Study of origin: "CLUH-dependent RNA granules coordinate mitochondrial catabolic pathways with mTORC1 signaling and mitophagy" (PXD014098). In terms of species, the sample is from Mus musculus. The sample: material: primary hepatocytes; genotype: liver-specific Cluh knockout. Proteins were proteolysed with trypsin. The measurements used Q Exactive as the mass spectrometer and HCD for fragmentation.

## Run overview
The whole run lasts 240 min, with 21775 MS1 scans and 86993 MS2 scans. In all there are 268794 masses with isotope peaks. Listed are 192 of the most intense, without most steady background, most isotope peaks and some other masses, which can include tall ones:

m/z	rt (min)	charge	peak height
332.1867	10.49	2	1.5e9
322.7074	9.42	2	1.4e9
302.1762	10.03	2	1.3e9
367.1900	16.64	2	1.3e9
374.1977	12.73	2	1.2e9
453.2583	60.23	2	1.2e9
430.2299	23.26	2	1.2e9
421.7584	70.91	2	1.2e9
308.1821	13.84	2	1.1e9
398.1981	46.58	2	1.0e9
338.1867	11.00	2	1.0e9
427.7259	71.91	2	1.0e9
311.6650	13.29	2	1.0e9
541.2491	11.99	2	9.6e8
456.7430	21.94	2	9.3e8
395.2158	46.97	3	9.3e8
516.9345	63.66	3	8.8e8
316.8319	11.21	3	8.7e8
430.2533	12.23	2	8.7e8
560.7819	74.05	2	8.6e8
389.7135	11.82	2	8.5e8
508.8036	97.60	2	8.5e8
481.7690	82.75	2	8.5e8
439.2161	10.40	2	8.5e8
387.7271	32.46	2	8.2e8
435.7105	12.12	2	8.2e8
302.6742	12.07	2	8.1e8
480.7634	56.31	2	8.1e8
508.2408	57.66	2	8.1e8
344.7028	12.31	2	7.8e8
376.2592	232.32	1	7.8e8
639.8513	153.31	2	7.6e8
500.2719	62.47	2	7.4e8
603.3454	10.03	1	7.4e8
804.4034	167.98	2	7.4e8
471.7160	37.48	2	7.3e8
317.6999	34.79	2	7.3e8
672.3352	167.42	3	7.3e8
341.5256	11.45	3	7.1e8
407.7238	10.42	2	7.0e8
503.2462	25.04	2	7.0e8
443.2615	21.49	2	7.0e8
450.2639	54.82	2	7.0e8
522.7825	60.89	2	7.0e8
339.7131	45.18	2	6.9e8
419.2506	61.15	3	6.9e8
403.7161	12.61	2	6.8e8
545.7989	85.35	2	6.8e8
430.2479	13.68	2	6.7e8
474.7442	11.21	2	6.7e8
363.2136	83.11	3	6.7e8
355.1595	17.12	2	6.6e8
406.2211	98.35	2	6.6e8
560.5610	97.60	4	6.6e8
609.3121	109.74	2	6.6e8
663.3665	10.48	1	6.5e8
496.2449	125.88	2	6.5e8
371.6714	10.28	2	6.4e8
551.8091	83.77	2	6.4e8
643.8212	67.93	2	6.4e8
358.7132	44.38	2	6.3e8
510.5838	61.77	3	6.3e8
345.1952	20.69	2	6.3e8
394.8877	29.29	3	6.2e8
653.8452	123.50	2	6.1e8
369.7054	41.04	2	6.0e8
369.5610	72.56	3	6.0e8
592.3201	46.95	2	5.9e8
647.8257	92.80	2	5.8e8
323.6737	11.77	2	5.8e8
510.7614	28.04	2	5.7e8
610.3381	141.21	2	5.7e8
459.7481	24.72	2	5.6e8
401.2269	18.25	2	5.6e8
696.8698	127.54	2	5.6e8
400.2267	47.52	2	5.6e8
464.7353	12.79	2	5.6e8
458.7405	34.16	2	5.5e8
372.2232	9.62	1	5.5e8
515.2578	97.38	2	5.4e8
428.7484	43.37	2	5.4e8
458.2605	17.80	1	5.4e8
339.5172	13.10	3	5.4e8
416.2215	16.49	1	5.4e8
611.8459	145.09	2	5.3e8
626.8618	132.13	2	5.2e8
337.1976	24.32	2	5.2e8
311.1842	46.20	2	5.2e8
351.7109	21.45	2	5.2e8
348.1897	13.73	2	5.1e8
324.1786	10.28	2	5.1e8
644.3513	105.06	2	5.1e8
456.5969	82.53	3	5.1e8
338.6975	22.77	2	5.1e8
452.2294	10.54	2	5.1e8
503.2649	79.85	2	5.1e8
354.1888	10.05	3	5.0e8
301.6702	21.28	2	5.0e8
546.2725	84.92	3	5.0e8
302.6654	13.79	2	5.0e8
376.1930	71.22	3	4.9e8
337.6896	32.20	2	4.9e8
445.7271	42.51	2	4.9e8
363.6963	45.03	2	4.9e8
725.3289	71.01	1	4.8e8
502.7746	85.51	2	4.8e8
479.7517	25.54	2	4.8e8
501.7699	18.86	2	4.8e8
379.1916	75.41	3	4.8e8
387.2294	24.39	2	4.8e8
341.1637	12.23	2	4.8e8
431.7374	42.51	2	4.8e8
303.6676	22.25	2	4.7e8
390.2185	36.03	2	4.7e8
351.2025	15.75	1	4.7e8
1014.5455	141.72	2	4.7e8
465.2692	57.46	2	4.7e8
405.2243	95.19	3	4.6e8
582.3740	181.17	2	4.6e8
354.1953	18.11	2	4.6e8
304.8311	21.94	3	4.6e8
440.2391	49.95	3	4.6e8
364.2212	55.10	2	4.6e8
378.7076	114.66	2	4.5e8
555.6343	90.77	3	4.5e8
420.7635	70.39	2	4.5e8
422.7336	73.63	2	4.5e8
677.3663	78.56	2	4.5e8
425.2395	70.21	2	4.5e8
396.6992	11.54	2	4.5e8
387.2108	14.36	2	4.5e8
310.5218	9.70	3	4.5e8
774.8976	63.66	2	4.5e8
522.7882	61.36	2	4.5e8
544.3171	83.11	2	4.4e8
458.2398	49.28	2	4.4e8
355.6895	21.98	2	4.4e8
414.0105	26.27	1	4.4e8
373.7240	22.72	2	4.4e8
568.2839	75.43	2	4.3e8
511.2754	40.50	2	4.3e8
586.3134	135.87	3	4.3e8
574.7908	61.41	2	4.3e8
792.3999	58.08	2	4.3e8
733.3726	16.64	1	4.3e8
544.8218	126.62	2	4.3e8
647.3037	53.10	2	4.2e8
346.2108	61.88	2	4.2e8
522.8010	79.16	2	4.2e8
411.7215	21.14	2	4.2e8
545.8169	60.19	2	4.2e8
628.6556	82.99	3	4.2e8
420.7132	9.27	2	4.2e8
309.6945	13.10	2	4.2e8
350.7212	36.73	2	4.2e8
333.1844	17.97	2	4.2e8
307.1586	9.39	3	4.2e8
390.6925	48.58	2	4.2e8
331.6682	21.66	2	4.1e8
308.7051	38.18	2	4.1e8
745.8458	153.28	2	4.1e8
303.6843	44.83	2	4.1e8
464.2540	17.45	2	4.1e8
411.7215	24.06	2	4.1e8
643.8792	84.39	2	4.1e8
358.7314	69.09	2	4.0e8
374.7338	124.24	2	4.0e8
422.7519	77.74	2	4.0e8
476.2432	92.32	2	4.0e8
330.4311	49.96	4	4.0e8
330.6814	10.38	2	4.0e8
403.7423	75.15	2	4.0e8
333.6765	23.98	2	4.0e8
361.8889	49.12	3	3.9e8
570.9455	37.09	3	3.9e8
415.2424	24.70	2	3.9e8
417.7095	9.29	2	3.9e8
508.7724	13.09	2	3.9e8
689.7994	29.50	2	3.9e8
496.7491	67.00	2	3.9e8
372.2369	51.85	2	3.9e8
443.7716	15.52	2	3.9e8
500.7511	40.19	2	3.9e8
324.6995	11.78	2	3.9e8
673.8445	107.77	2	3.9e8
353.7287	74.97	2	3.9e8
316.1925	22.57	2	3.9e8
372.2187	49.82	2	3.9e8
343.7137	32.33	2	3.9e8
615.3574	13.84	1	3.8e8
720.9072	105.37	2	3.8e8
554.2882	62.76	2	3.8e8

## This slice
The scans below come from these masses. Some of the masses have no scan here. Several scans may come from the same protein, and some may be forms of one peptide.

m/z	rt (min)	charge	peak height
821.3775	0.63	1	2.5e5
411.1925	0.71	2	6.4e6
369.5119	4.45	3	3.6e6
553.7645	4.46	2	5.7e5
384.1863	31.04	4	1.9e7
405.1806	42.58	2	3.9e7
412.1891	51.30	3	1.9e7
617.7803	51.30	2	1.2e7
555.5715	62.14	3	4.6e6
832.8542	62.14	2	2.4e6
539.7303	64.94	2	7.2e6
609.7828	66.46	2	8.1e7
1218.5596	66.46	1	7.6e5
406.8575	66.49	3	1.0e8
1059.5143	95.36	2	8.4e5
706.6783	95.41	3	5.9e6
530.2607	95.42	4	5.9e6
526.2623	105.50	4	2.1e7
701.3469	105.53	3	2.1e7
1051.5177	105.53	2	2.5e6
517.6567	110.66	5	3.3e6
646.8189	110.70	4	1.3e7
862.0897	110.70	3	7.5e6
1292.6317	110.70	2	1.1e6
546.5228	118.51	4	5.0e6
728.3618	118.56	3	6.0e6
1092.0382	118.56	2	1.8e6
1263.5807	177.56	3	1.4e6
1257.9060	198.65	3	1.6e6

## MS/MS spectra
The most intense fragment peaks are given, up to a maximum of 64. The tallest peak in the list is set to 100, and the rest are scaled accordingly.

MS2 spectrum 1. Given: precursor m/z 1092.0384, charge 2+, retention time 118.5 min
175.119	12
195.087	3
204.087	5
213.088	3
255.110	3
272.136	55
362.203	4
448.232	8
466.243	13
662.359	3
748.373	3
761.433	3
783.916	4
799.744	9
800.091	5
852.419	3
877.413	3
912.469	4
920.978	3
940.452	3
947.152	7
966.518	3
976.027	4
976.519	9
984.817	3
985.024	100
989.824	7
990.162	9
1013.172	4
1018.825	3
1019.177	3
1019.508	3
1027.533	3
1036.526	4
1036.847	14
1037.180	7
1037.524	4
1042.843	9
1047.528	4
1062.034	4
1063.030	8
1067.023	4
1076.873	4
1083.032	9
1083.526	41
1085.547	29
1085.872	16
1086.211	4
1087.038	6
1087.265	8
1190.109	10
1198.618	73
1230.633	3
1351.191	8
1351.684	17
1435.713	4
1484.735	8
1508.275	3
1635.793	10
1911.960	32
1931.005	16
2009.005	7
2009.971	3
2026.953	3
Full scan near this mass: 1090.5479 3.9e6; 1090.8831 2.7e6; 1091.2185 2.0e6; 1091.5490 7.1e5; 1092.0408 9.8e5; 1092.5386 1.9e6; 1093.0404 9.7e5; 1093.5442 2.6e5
Assignment: RDPLHEELLGQGC[Carbamidomethyl]VFQER (prob. 0.90)
Peak assignments: y1 at 175.12; b2-17 at 255.11; b2 at 272.14; b6 at 748.37; b7 at 877.41; b16^2 at 940.45; precursor-18^2 at 1083.03; precursor-17^2 at 1083.53; y12 at 1435.71; y16 at 1911.96; y17-17 at 2009.97; y17 at 2026.95

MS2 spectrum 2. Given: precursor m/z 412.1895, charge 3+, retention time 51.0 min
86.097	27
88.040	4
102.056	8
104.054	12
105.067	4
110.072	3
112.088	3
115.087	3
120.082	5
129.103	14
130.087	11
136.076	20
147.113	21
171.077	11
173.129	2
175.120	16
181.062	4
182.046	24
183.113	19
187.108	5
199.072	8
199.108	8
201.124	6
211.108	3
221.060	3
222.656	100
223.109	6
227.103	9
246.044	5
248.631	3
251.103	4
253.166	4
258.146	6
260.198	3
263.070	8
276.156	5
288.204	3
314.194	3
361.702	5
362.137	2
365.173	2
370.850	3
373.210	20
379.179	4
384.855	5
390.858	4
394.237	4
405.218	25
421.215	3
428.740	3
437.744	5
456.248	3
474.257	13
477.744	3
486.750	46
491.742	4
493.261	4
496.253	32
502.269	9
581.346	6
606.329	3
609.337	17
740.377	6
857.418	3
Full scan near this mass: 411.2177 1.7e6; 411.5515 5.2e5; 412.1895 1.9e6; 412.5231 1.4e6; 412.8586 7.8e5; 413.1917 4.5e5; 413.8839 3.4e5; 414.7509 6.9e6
Assignment: DM[Oxidation]YSYDIRR (prob. 0.99)
Peak assignments: L/I immonium at 86.10; a1 at 88.04; M immonium at 104.05; R-17 immonium at 112.09; Y immonium at 136.08; y1 at 175.12; b2-64 at 199.07; y3^2 at 222.66; int. YS-28 at 223.11; int. YS at 251.10; b2 at 263.07; y2-17 at 314.19; y5^2 at 361.70; b3-64 at 362.14; precursor-64^3 at 390.86; y6^2 at 405.22; y7-18^2 at 477.74; y7^2 at 486.75

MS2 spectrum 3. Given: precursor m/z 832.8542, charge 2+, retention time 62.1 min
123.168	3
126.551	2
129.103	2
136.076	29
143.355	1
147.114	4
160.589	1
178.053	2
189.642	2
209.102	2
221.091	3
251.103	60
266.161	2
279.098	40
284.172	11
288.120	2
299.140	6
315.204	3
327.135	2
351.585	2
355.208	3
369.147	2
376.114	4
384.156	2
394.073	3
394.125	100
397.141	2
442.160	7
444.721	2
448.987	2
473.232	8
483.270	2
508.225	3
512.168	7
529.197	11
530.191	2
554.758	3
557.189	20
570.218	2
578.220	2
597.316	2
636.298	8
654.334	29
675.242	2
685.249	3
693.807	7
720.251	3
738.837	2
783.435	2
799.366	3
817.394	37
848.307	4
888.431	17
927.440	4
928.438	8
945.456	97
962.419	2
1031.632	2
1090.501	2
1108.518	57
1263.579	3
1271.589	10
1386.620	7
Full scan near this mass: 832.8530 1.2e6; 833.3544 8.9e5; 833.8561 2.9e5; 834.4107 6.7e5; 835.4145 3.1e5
Assignment: DYDYYGAYGNQAHK (prob. 0.99)
Peak assignments: y1-18 at 129.10; Y immonium at 136.08; y1 at 147.11; int. AH at 209.10; int. YG at 221.09; a2 at 251.10; y2-18 at 266.16; b2 at 279.10; y2 at 284.17; int. YY-28 at 299.14; int. YY at 327.14; y3 at 355.21; b3-18 at 376.11; int. YYG at 384.16; b3 at 394.13; int. YDY at 442.16; y8^2 at 444.72; y9^2 at 473.23; y4 at 483.27; a4 at 529.20; y10^2 at 554.76; b4 at 557.19; y5 at 597.32; y11^2 at 636.30; y6 at 654.33; y12^2 at 693.81; b5 at 720.25; y7 at 817.39; b7 at 848.31; y8 at 888.43; y9-17 at 928.44; y9 at 945.46; y10 at 1108.52; y11 at 1271.59; y12 at 1386.62

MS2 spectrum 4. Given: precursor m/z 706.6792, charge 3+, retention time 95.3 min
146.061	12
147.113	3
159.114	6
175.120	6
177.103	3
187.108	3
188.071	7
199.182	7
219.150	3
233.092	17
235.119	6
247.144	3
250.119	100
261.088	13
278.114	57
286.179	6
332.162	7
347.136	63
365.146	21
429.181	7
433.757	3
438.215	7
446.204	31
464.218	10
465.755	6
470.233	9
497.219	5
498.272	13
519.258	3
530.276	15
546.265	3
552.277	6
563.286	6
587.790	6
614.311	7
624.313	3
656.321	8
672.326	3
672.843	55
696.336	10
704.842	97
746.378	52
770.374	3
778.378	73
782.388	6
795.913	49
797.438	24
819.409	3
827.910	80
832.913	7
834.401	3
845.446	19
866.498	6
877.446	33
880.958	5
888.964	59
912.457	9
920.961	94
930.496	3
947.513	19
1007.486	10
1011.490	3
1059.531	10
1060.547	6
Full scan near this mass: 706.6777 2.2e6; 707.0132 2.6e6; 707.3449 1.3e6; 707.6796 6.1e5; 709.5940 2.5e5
Assignment: NYSVVFPHDEPLAGRNM[Oxidation]R (prob. 0.99)
Peak assignments: int. SV-28 at 159.11; y1 at 175.12; int. SV at 187.11; int. VF-28 at 219.15; int. PH at 235.12; int. VF at 247.14; a2 at 250.12; b2-17 at 261.09; b2 at 278.11; int. SVV at 286.18; b3-18 at 347.14; b3 at 365.15; b4-18 at 446.20; b4 at 464.22; y8^2 at 465.76; int. FPHD at 497.22; y9-64^2 at 498.27; y9^2 at 530.28; b5-17 at 546.27; b5 at 563.29; y10^2 at 587.79; y16^3 at 614.31; y11-64^2 at 624.31; y11^2 at 656.32; y12-64^2 at 672.84; y12-17^2 at 696.34; y12^2 at 704.84; y13-64^2 at 746.38; y13^2 at 778.38; y14-64^2 at 795.91; y14-17^2 at 819.41; y14^2 at 827.91; b15-18^2 at 832.91; y15-64^2 at 845.45; y8-64 at 866.50; y15^2 at 877.45; y16-64^2 at 888.96; y16-17^2 at 912.46; y16^2 at 920.96; y8 at 930.50; y9 at 1059.53

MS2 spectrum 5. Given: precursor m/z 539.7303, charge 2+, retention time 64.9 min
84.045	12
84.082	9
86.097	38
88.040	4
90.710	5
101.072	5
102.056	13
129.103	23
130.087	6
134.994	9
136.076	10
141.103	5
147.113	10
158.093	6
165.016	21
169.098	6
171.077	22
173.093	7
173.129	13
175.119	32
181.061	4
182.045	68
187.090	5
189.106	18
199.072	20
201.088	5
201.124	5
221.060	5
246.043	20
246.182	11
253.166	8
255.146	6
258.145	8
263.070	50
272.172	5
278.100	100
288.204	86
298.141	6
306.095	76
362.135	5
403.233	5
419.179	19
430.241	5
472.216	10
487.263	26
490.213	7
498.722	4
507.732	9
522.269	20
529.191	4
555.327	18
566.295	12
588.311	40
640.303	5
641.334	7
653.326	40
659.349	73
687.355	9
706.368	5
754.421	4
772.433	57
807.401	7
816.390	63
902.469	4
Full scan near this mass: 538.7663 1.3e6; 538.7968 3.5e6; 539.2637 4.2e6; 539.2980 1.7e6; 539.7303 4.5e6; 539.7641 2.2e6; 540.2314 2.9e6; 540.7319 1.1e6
Assignment: DM[Oxidation]YSYDIR (prob. 0.99)
Peak assignments: L/I immonium at 86.10; a1 at 88.04; Y immonium at 136.08; y1-17 at 158.09; y1 at 175.12; b2-64 at 199.07; b2 at 263.07; y2 at 288.20; b3-64 at 362.14; y3 at 403.23; precursor-64^2 at 507.73; int. YSYD at 529.19; y4 at 566.30; y5 at 653.33; y6 at 816.39

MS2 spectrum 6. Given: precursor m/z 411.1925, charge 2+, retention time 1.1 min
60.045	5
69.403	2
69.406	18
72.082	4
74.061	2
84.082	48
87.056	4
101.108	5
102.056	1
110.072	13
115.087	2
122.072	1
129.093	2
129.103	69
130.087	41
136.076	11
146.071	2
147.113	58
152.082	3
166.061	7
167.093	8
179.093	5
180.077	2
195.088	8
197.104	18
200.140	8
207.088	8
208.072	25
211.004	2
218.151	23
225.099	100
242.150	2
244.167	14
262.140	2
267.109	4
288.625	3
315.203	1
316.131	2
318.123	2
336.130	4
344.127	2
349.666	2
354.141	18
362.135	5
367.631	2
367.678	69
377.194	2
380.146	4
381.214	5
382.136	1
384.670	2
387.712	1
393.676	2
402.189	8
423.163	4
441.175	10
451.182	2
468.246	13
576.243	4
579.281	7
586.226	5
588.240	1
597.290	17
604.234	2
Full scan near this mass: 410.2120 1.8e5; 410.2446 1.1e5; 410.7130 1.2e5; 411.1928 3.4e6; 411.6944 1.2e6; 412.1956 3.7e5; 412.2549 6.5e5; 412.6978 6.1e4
Assignment: SHESYAK (prob. 0.99)
Peak assignments: a1 at 60.05; K-17 immonium at 84.08; K immonium at 101.11; E immonium at 102.06; H immonium at 110.07; y1-18 at 129.10; y1-17 at 130.09; Y immonium at 136.08; y1 at 147.11; a2 at 197.10; y2-18 at 200.14; b2-18 at 207.09; y2 at 218.15; b2 at 225.10; int. HE at 267.11; b3-18 at 336.13; b3 at 354.14; int. ESY-18 at 362.14; y6^2 at 367.68; int. ESY at 380.15; y3 at 381.21; precursor-18^2 at 402.19; b4-18 at 423.16; b4 at 441.18; int. ESYA at 451.18; y4 at 468.25; a5 at 576.24; y5-18 at 579.28; b5-18 at 586.23; y5 at 597.29; b5 at 604.23

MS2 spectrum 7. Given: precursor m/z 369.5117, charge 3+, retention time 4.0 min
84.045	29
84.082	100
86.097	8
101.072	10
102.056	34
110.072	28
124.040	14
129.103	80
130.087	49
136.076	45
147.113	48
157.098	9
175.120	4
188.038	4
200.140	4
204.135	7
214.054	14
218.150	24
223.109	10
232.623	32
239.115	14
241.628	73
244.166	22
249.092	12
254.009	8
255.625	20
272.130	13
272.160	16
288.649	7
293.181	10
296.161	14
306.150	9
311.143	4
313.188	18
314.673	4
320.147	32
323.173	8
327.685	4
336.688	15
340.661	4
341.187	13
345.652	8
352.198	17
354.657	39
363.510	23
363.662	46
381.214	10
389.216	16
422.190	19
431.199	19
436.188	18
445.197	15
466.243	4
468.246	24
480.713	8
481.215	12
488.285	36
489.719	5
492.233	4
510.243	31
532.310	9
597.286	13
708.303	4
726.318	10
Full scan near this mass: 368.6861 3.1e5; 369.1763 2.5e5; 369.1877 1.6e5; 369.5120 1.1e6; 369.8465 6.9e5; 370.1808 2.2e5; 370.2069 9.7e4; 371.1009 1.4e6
Against scan 6, this peptide measures about 285.14 Da heavier. Shared peaks include that scan's y1, y2, y3, y4 and y5. Moved by the same mass: that scan's b2 to 510.24 (b4 here), b4 to 726.32 (b6 here).
Assignment: ERSHESYAK (prob. 0.99)
Peak assignments: E-18 immonium at 84.05; K-17 immonium at 84.08; a1 at 102.06; H immonium at 110.07; y1-18 at 129.10; y1-17 at 130.09; Y immonium at 136.08; y1 at 147.11; y2-18 at 200.14; y2 at 218.15; b4^2 at 255.63; b5-18^2 at 311.14; b5^2 at 320.15; b6-18^2 at 354.66; precursor-18^3 at 363.51; b6^2 at 363.66; y3 at 381.21; b7-18^2 at 436.19; b7^2 at 445.20; y4 at 468.25; b8^2 at 480.71; b4-18 at 492.23; b4 at 510.24; y5 at 597.29; b6-18 at 708.30; b6 at 726.32

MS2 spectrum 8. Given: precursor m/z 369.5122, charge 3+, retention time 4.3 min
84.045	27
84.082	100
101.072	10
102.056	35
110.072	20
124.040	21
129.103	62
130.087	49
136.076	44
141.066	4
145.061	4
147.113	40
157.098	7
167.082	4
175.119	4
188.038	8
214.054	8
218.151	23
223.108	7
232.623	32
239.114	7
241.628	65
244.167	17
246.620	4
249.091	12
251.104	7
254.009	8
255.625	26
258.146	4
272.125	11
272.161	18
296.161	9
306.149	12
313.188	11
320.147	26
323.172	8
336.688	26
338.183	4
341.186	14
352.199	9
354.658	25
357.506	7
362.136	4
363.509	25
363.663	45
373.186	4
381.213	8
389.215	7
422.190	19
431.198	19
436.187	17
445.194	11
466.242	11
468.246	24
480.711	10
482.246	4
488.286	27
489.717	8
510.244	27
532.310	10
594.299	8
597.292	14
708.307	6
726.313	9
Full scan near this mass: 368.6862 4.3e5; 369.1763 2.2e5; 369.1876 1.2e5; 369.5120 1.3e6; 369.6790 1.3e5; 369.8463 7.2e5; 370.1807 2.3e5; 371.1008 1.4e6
The same precursor as scan 7 and at about the same time. Shared peaks include that scan's b6^2, b7^2, b8^2, y1, y2, y3, y4 and y5.
Assignment: ERSHESYAK (prob. 0.99)
Peak assignments: E-18 immonium at 84.05; K-17 immonium at 84.08; a1 at 102.06; H immonium at 110.07; y1-18 at 129.10; y1-17 at 130.09; Y immonium at 136.08; y1 at 147.11; y2 at 218.15; int. SY-28 at 223.11; b4-18^2 at 246.62; int. SY at 251.10; b4^2 at 255.63; b5^2 at 320.15; b6-18^2 at 354.66; precursor-18^3 at 363.51; b6^2 at 363.66; b3 at 373.19; y3 at 381.21; b7-18^2 at 436.19; b7^2 at 445.19; y4 at 468.25; b8^2 at 480.71; a4 at 482.25; b4 at 510.24; y5 at 597.29; b6-18 at 708.31; b6 at 726.31

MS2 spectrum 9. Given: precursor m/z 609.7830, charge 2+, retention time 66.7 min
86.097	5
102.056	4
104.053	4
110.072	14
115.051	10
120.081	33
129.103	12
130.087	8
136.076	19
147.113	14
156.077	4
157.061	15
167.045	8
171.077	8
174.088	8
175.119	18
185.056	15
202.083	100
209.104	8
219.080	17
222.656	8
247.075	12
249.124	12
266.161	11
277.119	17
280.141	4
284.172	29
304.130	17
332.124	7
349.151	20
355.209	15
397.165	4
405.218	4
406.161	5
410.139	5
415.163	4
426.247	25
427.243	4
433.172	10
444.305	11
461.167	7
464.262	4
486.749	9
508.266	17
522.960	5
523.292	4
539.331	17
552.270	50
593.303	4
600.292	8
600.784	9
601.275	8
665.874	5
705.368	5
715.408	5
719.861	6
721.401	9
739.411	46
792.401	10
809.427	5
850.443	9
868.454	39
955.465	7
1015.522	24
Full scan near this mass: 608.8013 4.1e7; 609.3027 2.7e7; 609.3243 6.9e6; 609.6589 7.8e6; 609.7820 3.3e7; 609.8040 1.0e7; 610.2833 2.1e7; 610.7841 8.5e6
Compared with scan 2, the neutral mass is about 16.00 Da lighter. The peaks in common include that scan's y1, y6^2 and y7^2. Shifted by that mass: scan 2's b2 to 247.08.
Assignment: DMYSYDIRR (prob. 0.99)
Peak assignments: L/I immonium at 86.10; M immonium at 104.05; Y immonium at 136.08; y1 at 175.12; a2 at 219.08; b2 at 247.08; y6^2 at 405.22; b3 at 410.14; y3 at 444.31; y7^2 at 486.75; y8^2 at 552.27; precursor-18^2 at 600.78; precursor-17^2 at 601.28; y5-17 at 705.37; y6-17 at 792.40; y6 at 809.43; y7-17 at 955.47
Probable second peptide in the scan: SNFEEALAAHK (2+), giving y1 at 147.11; b2 at 202.08; y2 at 284.17; b3 at 349.15; y3 at 355.21; y4 at 426.25; y5 at 539.33; y7 at 739.41; y8 at 868.45; y9 at 1015.52

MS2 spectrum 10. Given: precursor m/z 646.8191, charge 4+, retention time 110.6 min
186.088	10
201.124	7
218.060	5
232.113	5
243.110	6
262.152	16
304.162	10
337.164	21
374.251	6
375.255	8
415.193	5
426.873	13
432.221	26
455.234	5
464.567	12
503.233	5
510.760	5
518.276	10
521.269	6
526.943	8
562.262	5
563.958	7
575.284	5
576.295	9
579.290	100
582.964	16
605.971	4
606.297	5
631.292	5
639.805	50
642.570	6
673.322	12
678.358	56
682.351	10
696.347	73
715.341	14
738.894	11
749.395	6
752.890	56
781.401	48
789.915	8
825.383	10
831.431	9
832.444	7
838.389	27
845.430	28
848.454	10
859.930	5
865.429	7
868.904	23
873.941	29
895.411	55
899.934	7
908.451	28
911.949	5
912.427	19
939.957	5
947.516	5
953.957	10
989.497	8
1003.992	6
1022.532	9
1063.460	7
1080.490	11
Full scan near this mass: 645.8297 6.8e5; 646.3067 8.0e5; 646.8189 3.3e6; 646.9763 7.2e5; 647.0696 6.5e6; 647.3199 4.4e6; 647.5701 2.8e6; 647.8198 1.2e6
Assignment: NMRRDPLHEELLGQGC[Carbamidomethyl]VFQER (prob. 0.99)
Peak assignments: int. GQ at 186.09; int. GC[Carbamidomethyl] at 218.06; int. GQG at 243.11; y2 at 304.16; b5^2 at 337.16; y3-17 at 415.19; b10^3 at 426.87; y3 at 432.22; b11^3 at 464.57; y8-18^2 at 503.23; b8^2 at 510.76; b13^3 at 521.27; y4-17 at 562.26; b14^3 at 563.96; b9^2 at 575.28; y4 at 579.29; b15^3 at 582.96; b10-17^2 at 631.29; b10^2 at 639.81; b5 at 673.32; y5 at 678.36; b11^2 at 696.35; b12^2 at 752.89; b13^2 at 781.40; y6 at 838.39; b14^2 at 845.43; b15^2 at 873.94; y7 at 895.41; b16^2 at 953.96; y9-17 at 1063.46; y9 at 1080.49

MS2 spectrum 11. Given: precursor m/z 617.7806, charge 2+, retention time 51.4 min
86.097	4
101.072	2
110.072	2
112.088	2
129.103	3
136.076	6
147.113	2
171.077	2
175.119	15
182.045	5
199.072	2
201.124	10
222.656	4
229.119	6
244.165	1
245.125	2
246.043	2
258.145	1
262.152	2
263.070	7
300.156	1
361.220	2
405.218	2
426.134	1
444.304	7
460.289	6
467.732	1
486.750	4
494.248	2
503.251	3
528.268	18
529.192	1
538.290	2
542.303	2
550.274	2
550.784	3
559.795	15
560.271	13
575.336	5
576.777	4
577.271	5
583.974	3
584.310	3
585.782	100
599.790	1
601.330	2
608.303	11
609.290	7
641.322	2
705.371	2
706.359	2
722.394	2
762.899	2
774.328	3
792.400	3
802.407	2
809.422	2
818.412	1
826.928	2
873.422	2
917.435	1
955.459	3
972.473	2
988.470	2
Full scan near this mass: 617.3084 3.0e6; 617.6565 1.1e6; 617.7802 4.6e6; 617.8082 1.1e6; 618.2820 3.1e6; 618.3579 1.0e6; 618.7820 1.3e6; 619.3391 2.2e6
The same neutral mass as scan 2, at another charge and at about the same time. Shared peaks include scan 2's b2, y1, y6^2 and y7^2.
Assignment: DM[Oxidation]YSYDIRR (prob. 0.99)
Peak assignments: L/I immonium at 86.10; R-17 immonium at 112.09; Y immonium at 136.08; y1 at 175.12; b2-64 at 199.07; b2 at 263.07; y6^2 at 405.22; b3 at 426.13; y3 at 444.30; y7^2 at 486.75; y8-64^2 at 528.27; int. YSYD at 529.19; y4-17 at 542.30; y8^2 at 560.27; precursor-64^2 at 585.78; y5-17 at 705.37; y5 at 722.39; y6-17 at 792.40; y6 at 809.42; y7-17 at 955.46

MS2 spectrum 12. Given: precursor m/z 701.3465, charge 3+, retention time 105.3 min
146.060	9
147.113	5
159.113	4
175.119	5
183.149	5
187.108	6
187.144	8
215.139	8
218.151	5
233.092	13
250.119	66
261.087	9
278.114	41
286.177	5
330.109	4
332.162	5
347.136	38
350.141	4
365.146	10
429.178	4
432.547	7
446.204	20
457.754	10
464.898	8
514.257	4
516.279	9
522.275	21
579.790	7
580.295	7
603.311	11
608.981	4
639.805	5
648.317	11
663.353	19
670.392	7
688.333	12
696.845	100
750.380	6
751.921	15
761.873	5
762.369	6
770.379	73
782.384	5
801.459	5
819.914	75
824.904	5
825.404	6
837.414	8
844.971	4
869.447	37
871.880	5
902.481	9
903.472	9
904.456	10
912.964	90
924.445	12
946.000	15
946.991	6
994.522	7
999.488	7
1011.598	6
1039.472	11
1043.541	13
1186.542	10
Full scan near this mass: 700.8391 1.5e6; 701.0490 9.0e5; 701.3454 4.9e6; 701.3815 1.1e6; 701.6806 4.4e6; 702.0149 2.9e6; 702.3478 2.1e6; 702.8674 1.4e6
Relative to scan 4, this peptide measures about 16.00 Da lighter. The peaks in common include scan 4's b2, b3 and y1. Moved by the same mass, divided by the ion's charge: scan 4's y8^2 to 457.75, y9 to 1043.54, y9^2 to 522.28, y10^2 to 579.79, y11^2 to 648.32.
Assignment: NYSVVFPHDEPLAGRNMR (prob. 0.99)
Peak assignments: int. SV-28 at 159.11; y1 at 175.12; int. SV at 187.11; a2 at 250.12; b2-17 at 261.09; b2 at 278.11; int. SVV at 286.18; b3-18 at 347.14; b3 at 365.15; b4-18 at 446.20; y8^2 at 457.75; y9^2 at 522.28; y10^2 at 579.79; y10^2 iso1 at 580.30; y16^3 at 608.98; y11-17^2 at 639.81; y11^2 at 648.32; y12-17^2 at 688.33; y12^2 at 696.85; y13-17^2 at 761.87; y13-17^2 iso1 at 762.37; y13^2 at 770.38; y14^2 at 819.91; y15^2 at 869.45; y16-17^2 at 904.46; y16^2 at 912.96; y9 at 1043.54
Probable second peptide in the scan: LTFDSSFSPNTGK (2+), giving y1 at 147.11; b2 at 215.14; y5 at 516.28; y6 at 603.31; y7 at 750.38; y8 at 837.41; y9 at 924.45; y10 at 1039.47; y11 at 1186.54

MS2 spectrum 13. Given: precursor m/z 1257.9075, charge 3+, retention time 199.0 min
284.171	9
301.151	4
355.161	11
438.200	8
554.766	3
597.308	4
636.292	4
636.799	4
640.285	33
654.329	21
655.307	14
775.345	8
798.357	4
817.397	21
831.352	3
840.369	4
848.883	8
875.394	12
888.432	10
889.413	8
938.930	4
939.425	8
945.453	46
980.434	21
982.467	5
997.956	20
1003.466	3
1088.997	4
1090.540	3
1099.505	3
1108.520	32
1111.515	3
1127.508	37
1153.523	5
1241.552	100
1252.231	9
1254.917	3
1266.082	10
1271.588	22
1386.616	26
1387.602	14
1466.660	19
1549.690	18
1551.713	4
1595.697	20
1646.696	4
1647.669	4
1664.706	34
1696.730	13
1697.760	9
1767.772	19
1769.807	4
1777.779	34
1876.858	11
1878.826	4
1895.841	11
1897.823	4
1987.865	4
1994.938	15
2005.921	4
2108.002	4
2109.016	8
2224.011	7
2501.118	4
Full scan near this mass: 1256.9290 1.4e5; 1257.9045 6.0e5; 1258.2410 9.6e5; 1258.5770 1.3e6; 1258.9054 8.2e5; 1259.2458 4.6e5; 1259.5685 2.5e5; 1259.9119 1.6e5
Against scan 3, this peptide measures about 2107.01 Da heavier. The peaks in common include scan 3's y7, y8, y9, y10, y10^2, y11, y11^2 and y12. Shifted by that mass: scan 3's b3 to 2501.12 (b21 here).
Assignment: [Gln->pyro-Glu]-QGWERPGWFNPQETAQVLDYDYYGAYGNQAHK (prob. 0.99)
Peak assignments: y2 at 284.17; int. TAQ at 301.15; int. PQE at 355.16; y10^2 at 554.77; y5 at 597.31; y11^2 at 636.29; y11^2 iso1 at 636.80; b5 at 640.29; y6 at 654.33; int. PQETAQ at 655.31; y13^2 at 775.35; b13^2 at 798.36; y7 at 817.40; b14-17^2 at 840.37; b14^2 at 848.88; b15-18^2 at 875.39; y8 at 888.43; y16^2 at 938.93; b16-18^2 at 939.43; y9 at 945.45; b8 at 980.43; b17^2 at 997.96; y19^2 at 1089.00; y10 at 1108.52; b9 at 1127.51; y20^2 at 1153.52; b10 at 1241.55; precursor-17^3 at 1252.23; y22^2 at 1266.08; y11 at 1271.59; y12 at 1386.62; y24-18^2 at 1387.60; b12 at 1466.66; y13 at 1549.69; b13 at 1595.70; y14-18 at 1646.70; y14-17 at 1647.67; y14 at 1664.71; b14 at 1696.73; b15 at 1767.77; y15 at 1777.78; y16 at 1876.86; b16-17 at 1878.83; b16 at 1895.84; y17-17 at 1987.87; b17 at 1994.94; b18 at 2108.00; b18 iso1 at 2109.02; b21 at 2501.12

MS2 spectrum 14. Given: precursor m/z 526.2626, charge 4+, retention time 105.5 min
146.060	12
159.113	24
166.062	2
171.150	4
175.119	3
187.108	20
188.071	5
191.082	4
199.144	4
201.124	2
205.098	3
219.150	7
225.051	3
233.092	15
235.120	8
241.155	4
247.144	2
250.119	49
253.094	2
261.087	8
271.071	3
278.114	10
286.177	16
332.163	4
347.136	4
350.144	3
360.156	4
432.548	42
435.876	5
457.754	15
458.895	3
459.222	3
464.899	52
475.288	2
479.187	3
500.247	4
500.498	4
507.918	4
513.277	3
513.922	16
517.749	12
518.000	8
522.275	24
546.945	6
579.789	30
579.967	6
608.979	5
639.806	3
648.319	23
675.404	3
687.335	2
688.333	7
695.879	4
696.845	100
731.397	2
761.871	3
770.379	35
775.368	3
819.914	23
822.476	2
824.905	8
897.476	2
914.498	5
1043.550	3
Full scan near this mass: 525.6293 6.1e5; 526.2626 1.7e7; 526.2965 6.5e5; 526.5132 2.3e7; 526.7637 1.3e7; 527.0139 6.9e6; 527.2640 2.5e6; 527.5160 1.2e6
The same neutral mass as scan 12, in a different charge state and at about the same time. The peaks in common include that scan's y9, y9^2, y10^2, y11^2, y12^2, y13^2, y14^2 and y16^3.
Assignment: NYSVVFPHDEPLAGRNMR (prob. 0.99)
Peak assignments: int. SV-28 at 159.11; int. VV-28 at 171.15; y1 at 175.12; int. SV at 187.11; int. VV at 199.14; int. VF-28 at 219.15; int. PH at 235.12; int. VF at 247.14; a2 at 250.12; int. HD at 253.09; b2-17 at 261.09; b2 at 278.11; int. SVV at 286.18; b3-18 at 347.14; int. PHD at 350.14; y11^3 at 432.55; y8^2 at 457.75; y12^3 at 464.90; int. PHDE at 479.19; y13^3 at 513.92; y9^2 at 522.28; y14^3 at 546.95; y10^2 at 579.79; y15^3 at 579.97; y16^3 at 608.98; y11-17^2 at 639.81; y11^2 at 648.32; y6-17 at 687.34; y12-17^2 at 688.33; y12^2 at 696.85; y13-17^2 at 761.87; y13^2 at 770.38; y14^2 at 819.91; y8-17 at 897.48; y8 at 914.50; y9 at 1043.55

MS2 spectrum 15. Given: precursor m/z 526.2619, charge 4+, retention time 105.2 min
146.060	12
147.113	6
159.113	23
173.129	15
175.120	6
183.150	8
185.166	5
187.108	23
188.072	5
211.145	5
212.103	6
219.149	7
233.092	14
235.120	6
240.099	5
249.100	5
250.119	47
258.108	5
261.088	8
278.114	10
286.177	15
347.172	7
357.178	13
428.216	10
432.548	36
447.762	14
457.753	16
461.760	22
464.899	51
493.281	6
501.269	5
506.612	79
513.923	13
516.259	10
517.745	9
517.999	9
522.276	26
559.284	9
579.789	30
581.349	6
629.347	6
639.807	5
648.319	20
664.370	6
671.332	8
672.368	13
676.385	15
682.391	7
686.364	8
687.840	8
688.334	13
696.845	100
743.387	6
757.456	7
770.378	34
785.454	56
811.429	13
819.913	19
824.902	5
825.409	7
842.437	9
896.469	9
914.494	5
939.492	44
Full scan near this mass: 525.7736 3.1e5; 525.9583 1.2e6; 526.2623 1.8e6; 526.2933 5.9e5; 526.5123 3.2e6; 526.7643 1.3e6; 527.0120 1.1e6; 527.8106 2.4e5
The same neutral mass as scan 12, at another charge and at about the same time. Shared peaks include that scan's y1, y8^2, y9^2, y10^2, y11^2, y12^2, y13^2 and y14^2.
Assignment: NYSVVFPHDEPLAGRNMR (prob. 0.99)
Peak assignments: int. SV-28 at 159.11; y1 at 175.12; int. PL-28 at 183.15; int. SV at 187.11; int. PL at 211.15; int. PH at 235.12; a2 at 250.12; b2-17 at 261.09; b2 at 278.11; int. SVV at 286.18; y11^3 at 432.55; y8^2 at 457.75; y12^3 at 464.90; y13^3 at 513.92; y9^2 at 522.28; y4-17 at 559.28; y10^2 at 579.79; y11-17^2 at 639.81; y11^2 at 648.32; y12-18^2 at 687.84; y12-17^2 at 688.33; y12^2 at 696.85; y13^2 at 770.38; y14^2 at 819.91; y8 at 914.49

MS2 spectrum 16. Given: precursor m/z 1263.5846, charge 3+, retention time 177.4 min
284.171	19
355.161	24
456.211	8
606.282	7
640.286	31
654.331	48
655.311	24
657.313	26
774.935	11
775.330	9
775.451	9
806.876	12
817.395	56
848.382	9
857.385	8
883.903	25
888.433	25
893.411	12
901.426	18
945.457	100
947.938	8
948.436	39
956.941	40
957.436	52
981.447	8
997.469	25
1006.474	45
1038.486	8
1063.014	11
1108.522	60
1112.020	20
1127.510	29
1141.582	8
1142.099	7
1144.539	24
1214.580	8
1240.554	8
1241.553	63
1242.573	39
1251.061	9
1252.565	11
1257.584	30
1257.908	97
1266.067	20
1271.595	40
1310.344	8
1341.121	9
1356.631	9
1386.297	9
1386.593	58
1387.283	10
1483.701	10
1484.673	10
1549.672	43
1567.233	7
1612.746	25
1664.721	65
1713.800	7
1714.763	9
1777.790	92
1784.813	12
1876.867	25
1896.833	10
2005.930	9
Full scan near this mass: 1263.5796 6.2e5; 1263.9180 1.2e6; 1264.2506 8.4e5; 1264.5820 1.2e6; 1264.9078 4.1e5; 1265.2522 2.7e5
Relative to scan 13, this peptide measures about 17.03 Da heavier. The peaks in common include scan 13's y11, y12, y13, y13^2, y14, y15, y16 and y22^2. Shifted by that mass: scan 13's b5 to 657.31, b8 to 997.47, b9 to 1144.54, b12 to 1483.70, b13 to 1612.75.
Assignment: QGWERPGWFNPQETAQVLDYDYYGAYGNQAHK (prob. 0.99)
Peak assignments: y2 at 284.17; int. PQE at 355.16; int. PQET at 456.21; b5-17 at 640.29; y6 at 654.33; int. PQETAQ at 655.31; b5 at 657.31; y13^2 at 775.33; b13^2 at 806.88; y7 at 817.40; b14-18^2 at 848.38; b14^2 at 857.39; b15-18^2 at 883.90; y8 at 888.43; y9 at 945.46; b16-18^2 at 947.94; b16-17^2 at 948.44; b16^2 at 956.94; b16^2 iso1 at 957.44; b8 at 997.47; b17^2 at 1006.47; y18^2 at 1038.49; b18^2 at 1063.01; y10 at 1108.52; b19-17^2 at 1112.02; b9-17 at 1127.51; b9 at 1144.54; b10-18 at 1240.55; b10-17 at 1241.55; b21-17^2 at 1251.06; precursor-18^3 at 1257.58; precursor-17^3 at 1257.91; y22^2 at 1266.07; y11 at 1271.60; b22^2 at 1341.12; y12 at 1386.59; b12 at 1483.70; y13 at 1549.67; b13 at 1612.75; y14 at 1664.72; b14 at 1713.80; y15 at 1777.79; b15 at 1784.81; y16 at 1876.87

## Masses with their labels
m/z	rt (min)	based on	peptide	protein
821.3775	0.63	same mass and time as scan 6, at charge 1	SHESYAK	Sardh
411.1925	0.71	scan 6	SHESYAK	Sardh
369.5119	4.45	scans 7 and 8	ERSHESYAK	Sardh
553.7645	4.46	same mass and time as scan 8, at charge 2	ERSHESYAK	Sardh
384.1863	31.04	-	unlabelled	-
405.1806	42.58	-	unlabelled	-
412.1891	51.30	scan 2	DM[Oxidation]YSYDIRR	Sardh
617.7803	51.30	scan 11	DM[Oxidation]YSYDIRR	Sardh
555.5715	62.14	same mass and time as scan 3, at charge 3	DYDYYGAYGNQAHK	Sardh
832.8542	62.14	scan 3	DYDYYGAYGNQAHK	Sardh
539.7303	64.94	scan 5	DM[Oxidation]YSYDIR	Sardh
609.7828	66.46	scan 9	DMYSYDIRR	Sardh
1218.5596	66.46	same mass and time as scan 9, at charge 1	DMYSYDIRR	Sardh
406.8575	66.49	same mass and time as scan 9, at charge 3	DMYSYDIRR	Sardh
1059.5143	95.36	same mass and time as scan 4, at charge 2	NYSVVFPHDEPLAGRNM[Oxidation]R	Sardh
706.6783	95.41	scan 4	NYSVVFPHDEPLAGRNM[Oxidation]R	Sardh
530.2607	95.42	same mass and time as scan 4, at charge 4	NYSVVFPHDEPLAGRNM[Oxidation]R	Sardh
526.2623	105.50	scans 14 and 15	NYSVVFPHDEPLAGRNMR	Sardh
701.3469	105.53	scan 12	NYSVVFPHDEPLAGRNMR	Sardh
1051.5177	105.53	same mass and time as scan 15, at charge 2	NYSVVFPHDEPLAGRNMR	Sardh
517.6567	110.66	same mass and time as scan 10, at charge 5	NMRRDPLHEELLGQGC[Carbamidomethyl]VFQER	Sardh
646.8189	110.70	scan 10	NMRRDPLHEELLGQGC[Carbamidomethyl]VFQER	Sardh
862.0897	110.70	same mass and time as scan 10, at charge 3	NMRRDPLHEELLGQGC[Carbamidomethyl]VFQER	Sardh
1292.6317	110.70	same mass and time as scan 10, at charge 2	NMRRDPLHEELLGQGC[Carbamidomethyl]VFQER	Sardh
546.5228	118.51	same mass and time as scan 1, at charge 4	RDPLHEELLGQGC[Carbamidomethyl]VFQER	Sardh
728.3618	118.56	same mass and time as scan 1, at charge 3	RDPLHEELLGQGC[Carbamidomethyl]VFQER	Sardh
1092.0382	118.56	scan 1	RDPLHEELLGQGC[Carbamidomethyl]VFQER	Sardh
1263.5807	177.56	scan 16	QGWERPGWFNPQETAQVLDYDYYGAYGNQAHK	Sardh
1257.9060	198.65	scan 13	[Gln->pyro-Glu]-QGWERPGWFNPQETAQVLDYDYYGAYGNQAHK	Sardh

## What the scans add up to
- Scans 1, 2, 3, 4, 5, 6, 7, 8, 9, 10, 11, 12, 13, 14, 15 and 16: 9 peptides of Sarcosine dehydrogenase, mitochondrial (Sardh, Q99LB7). These scans cover residues 437-445 and 459-535 of its 919 residues.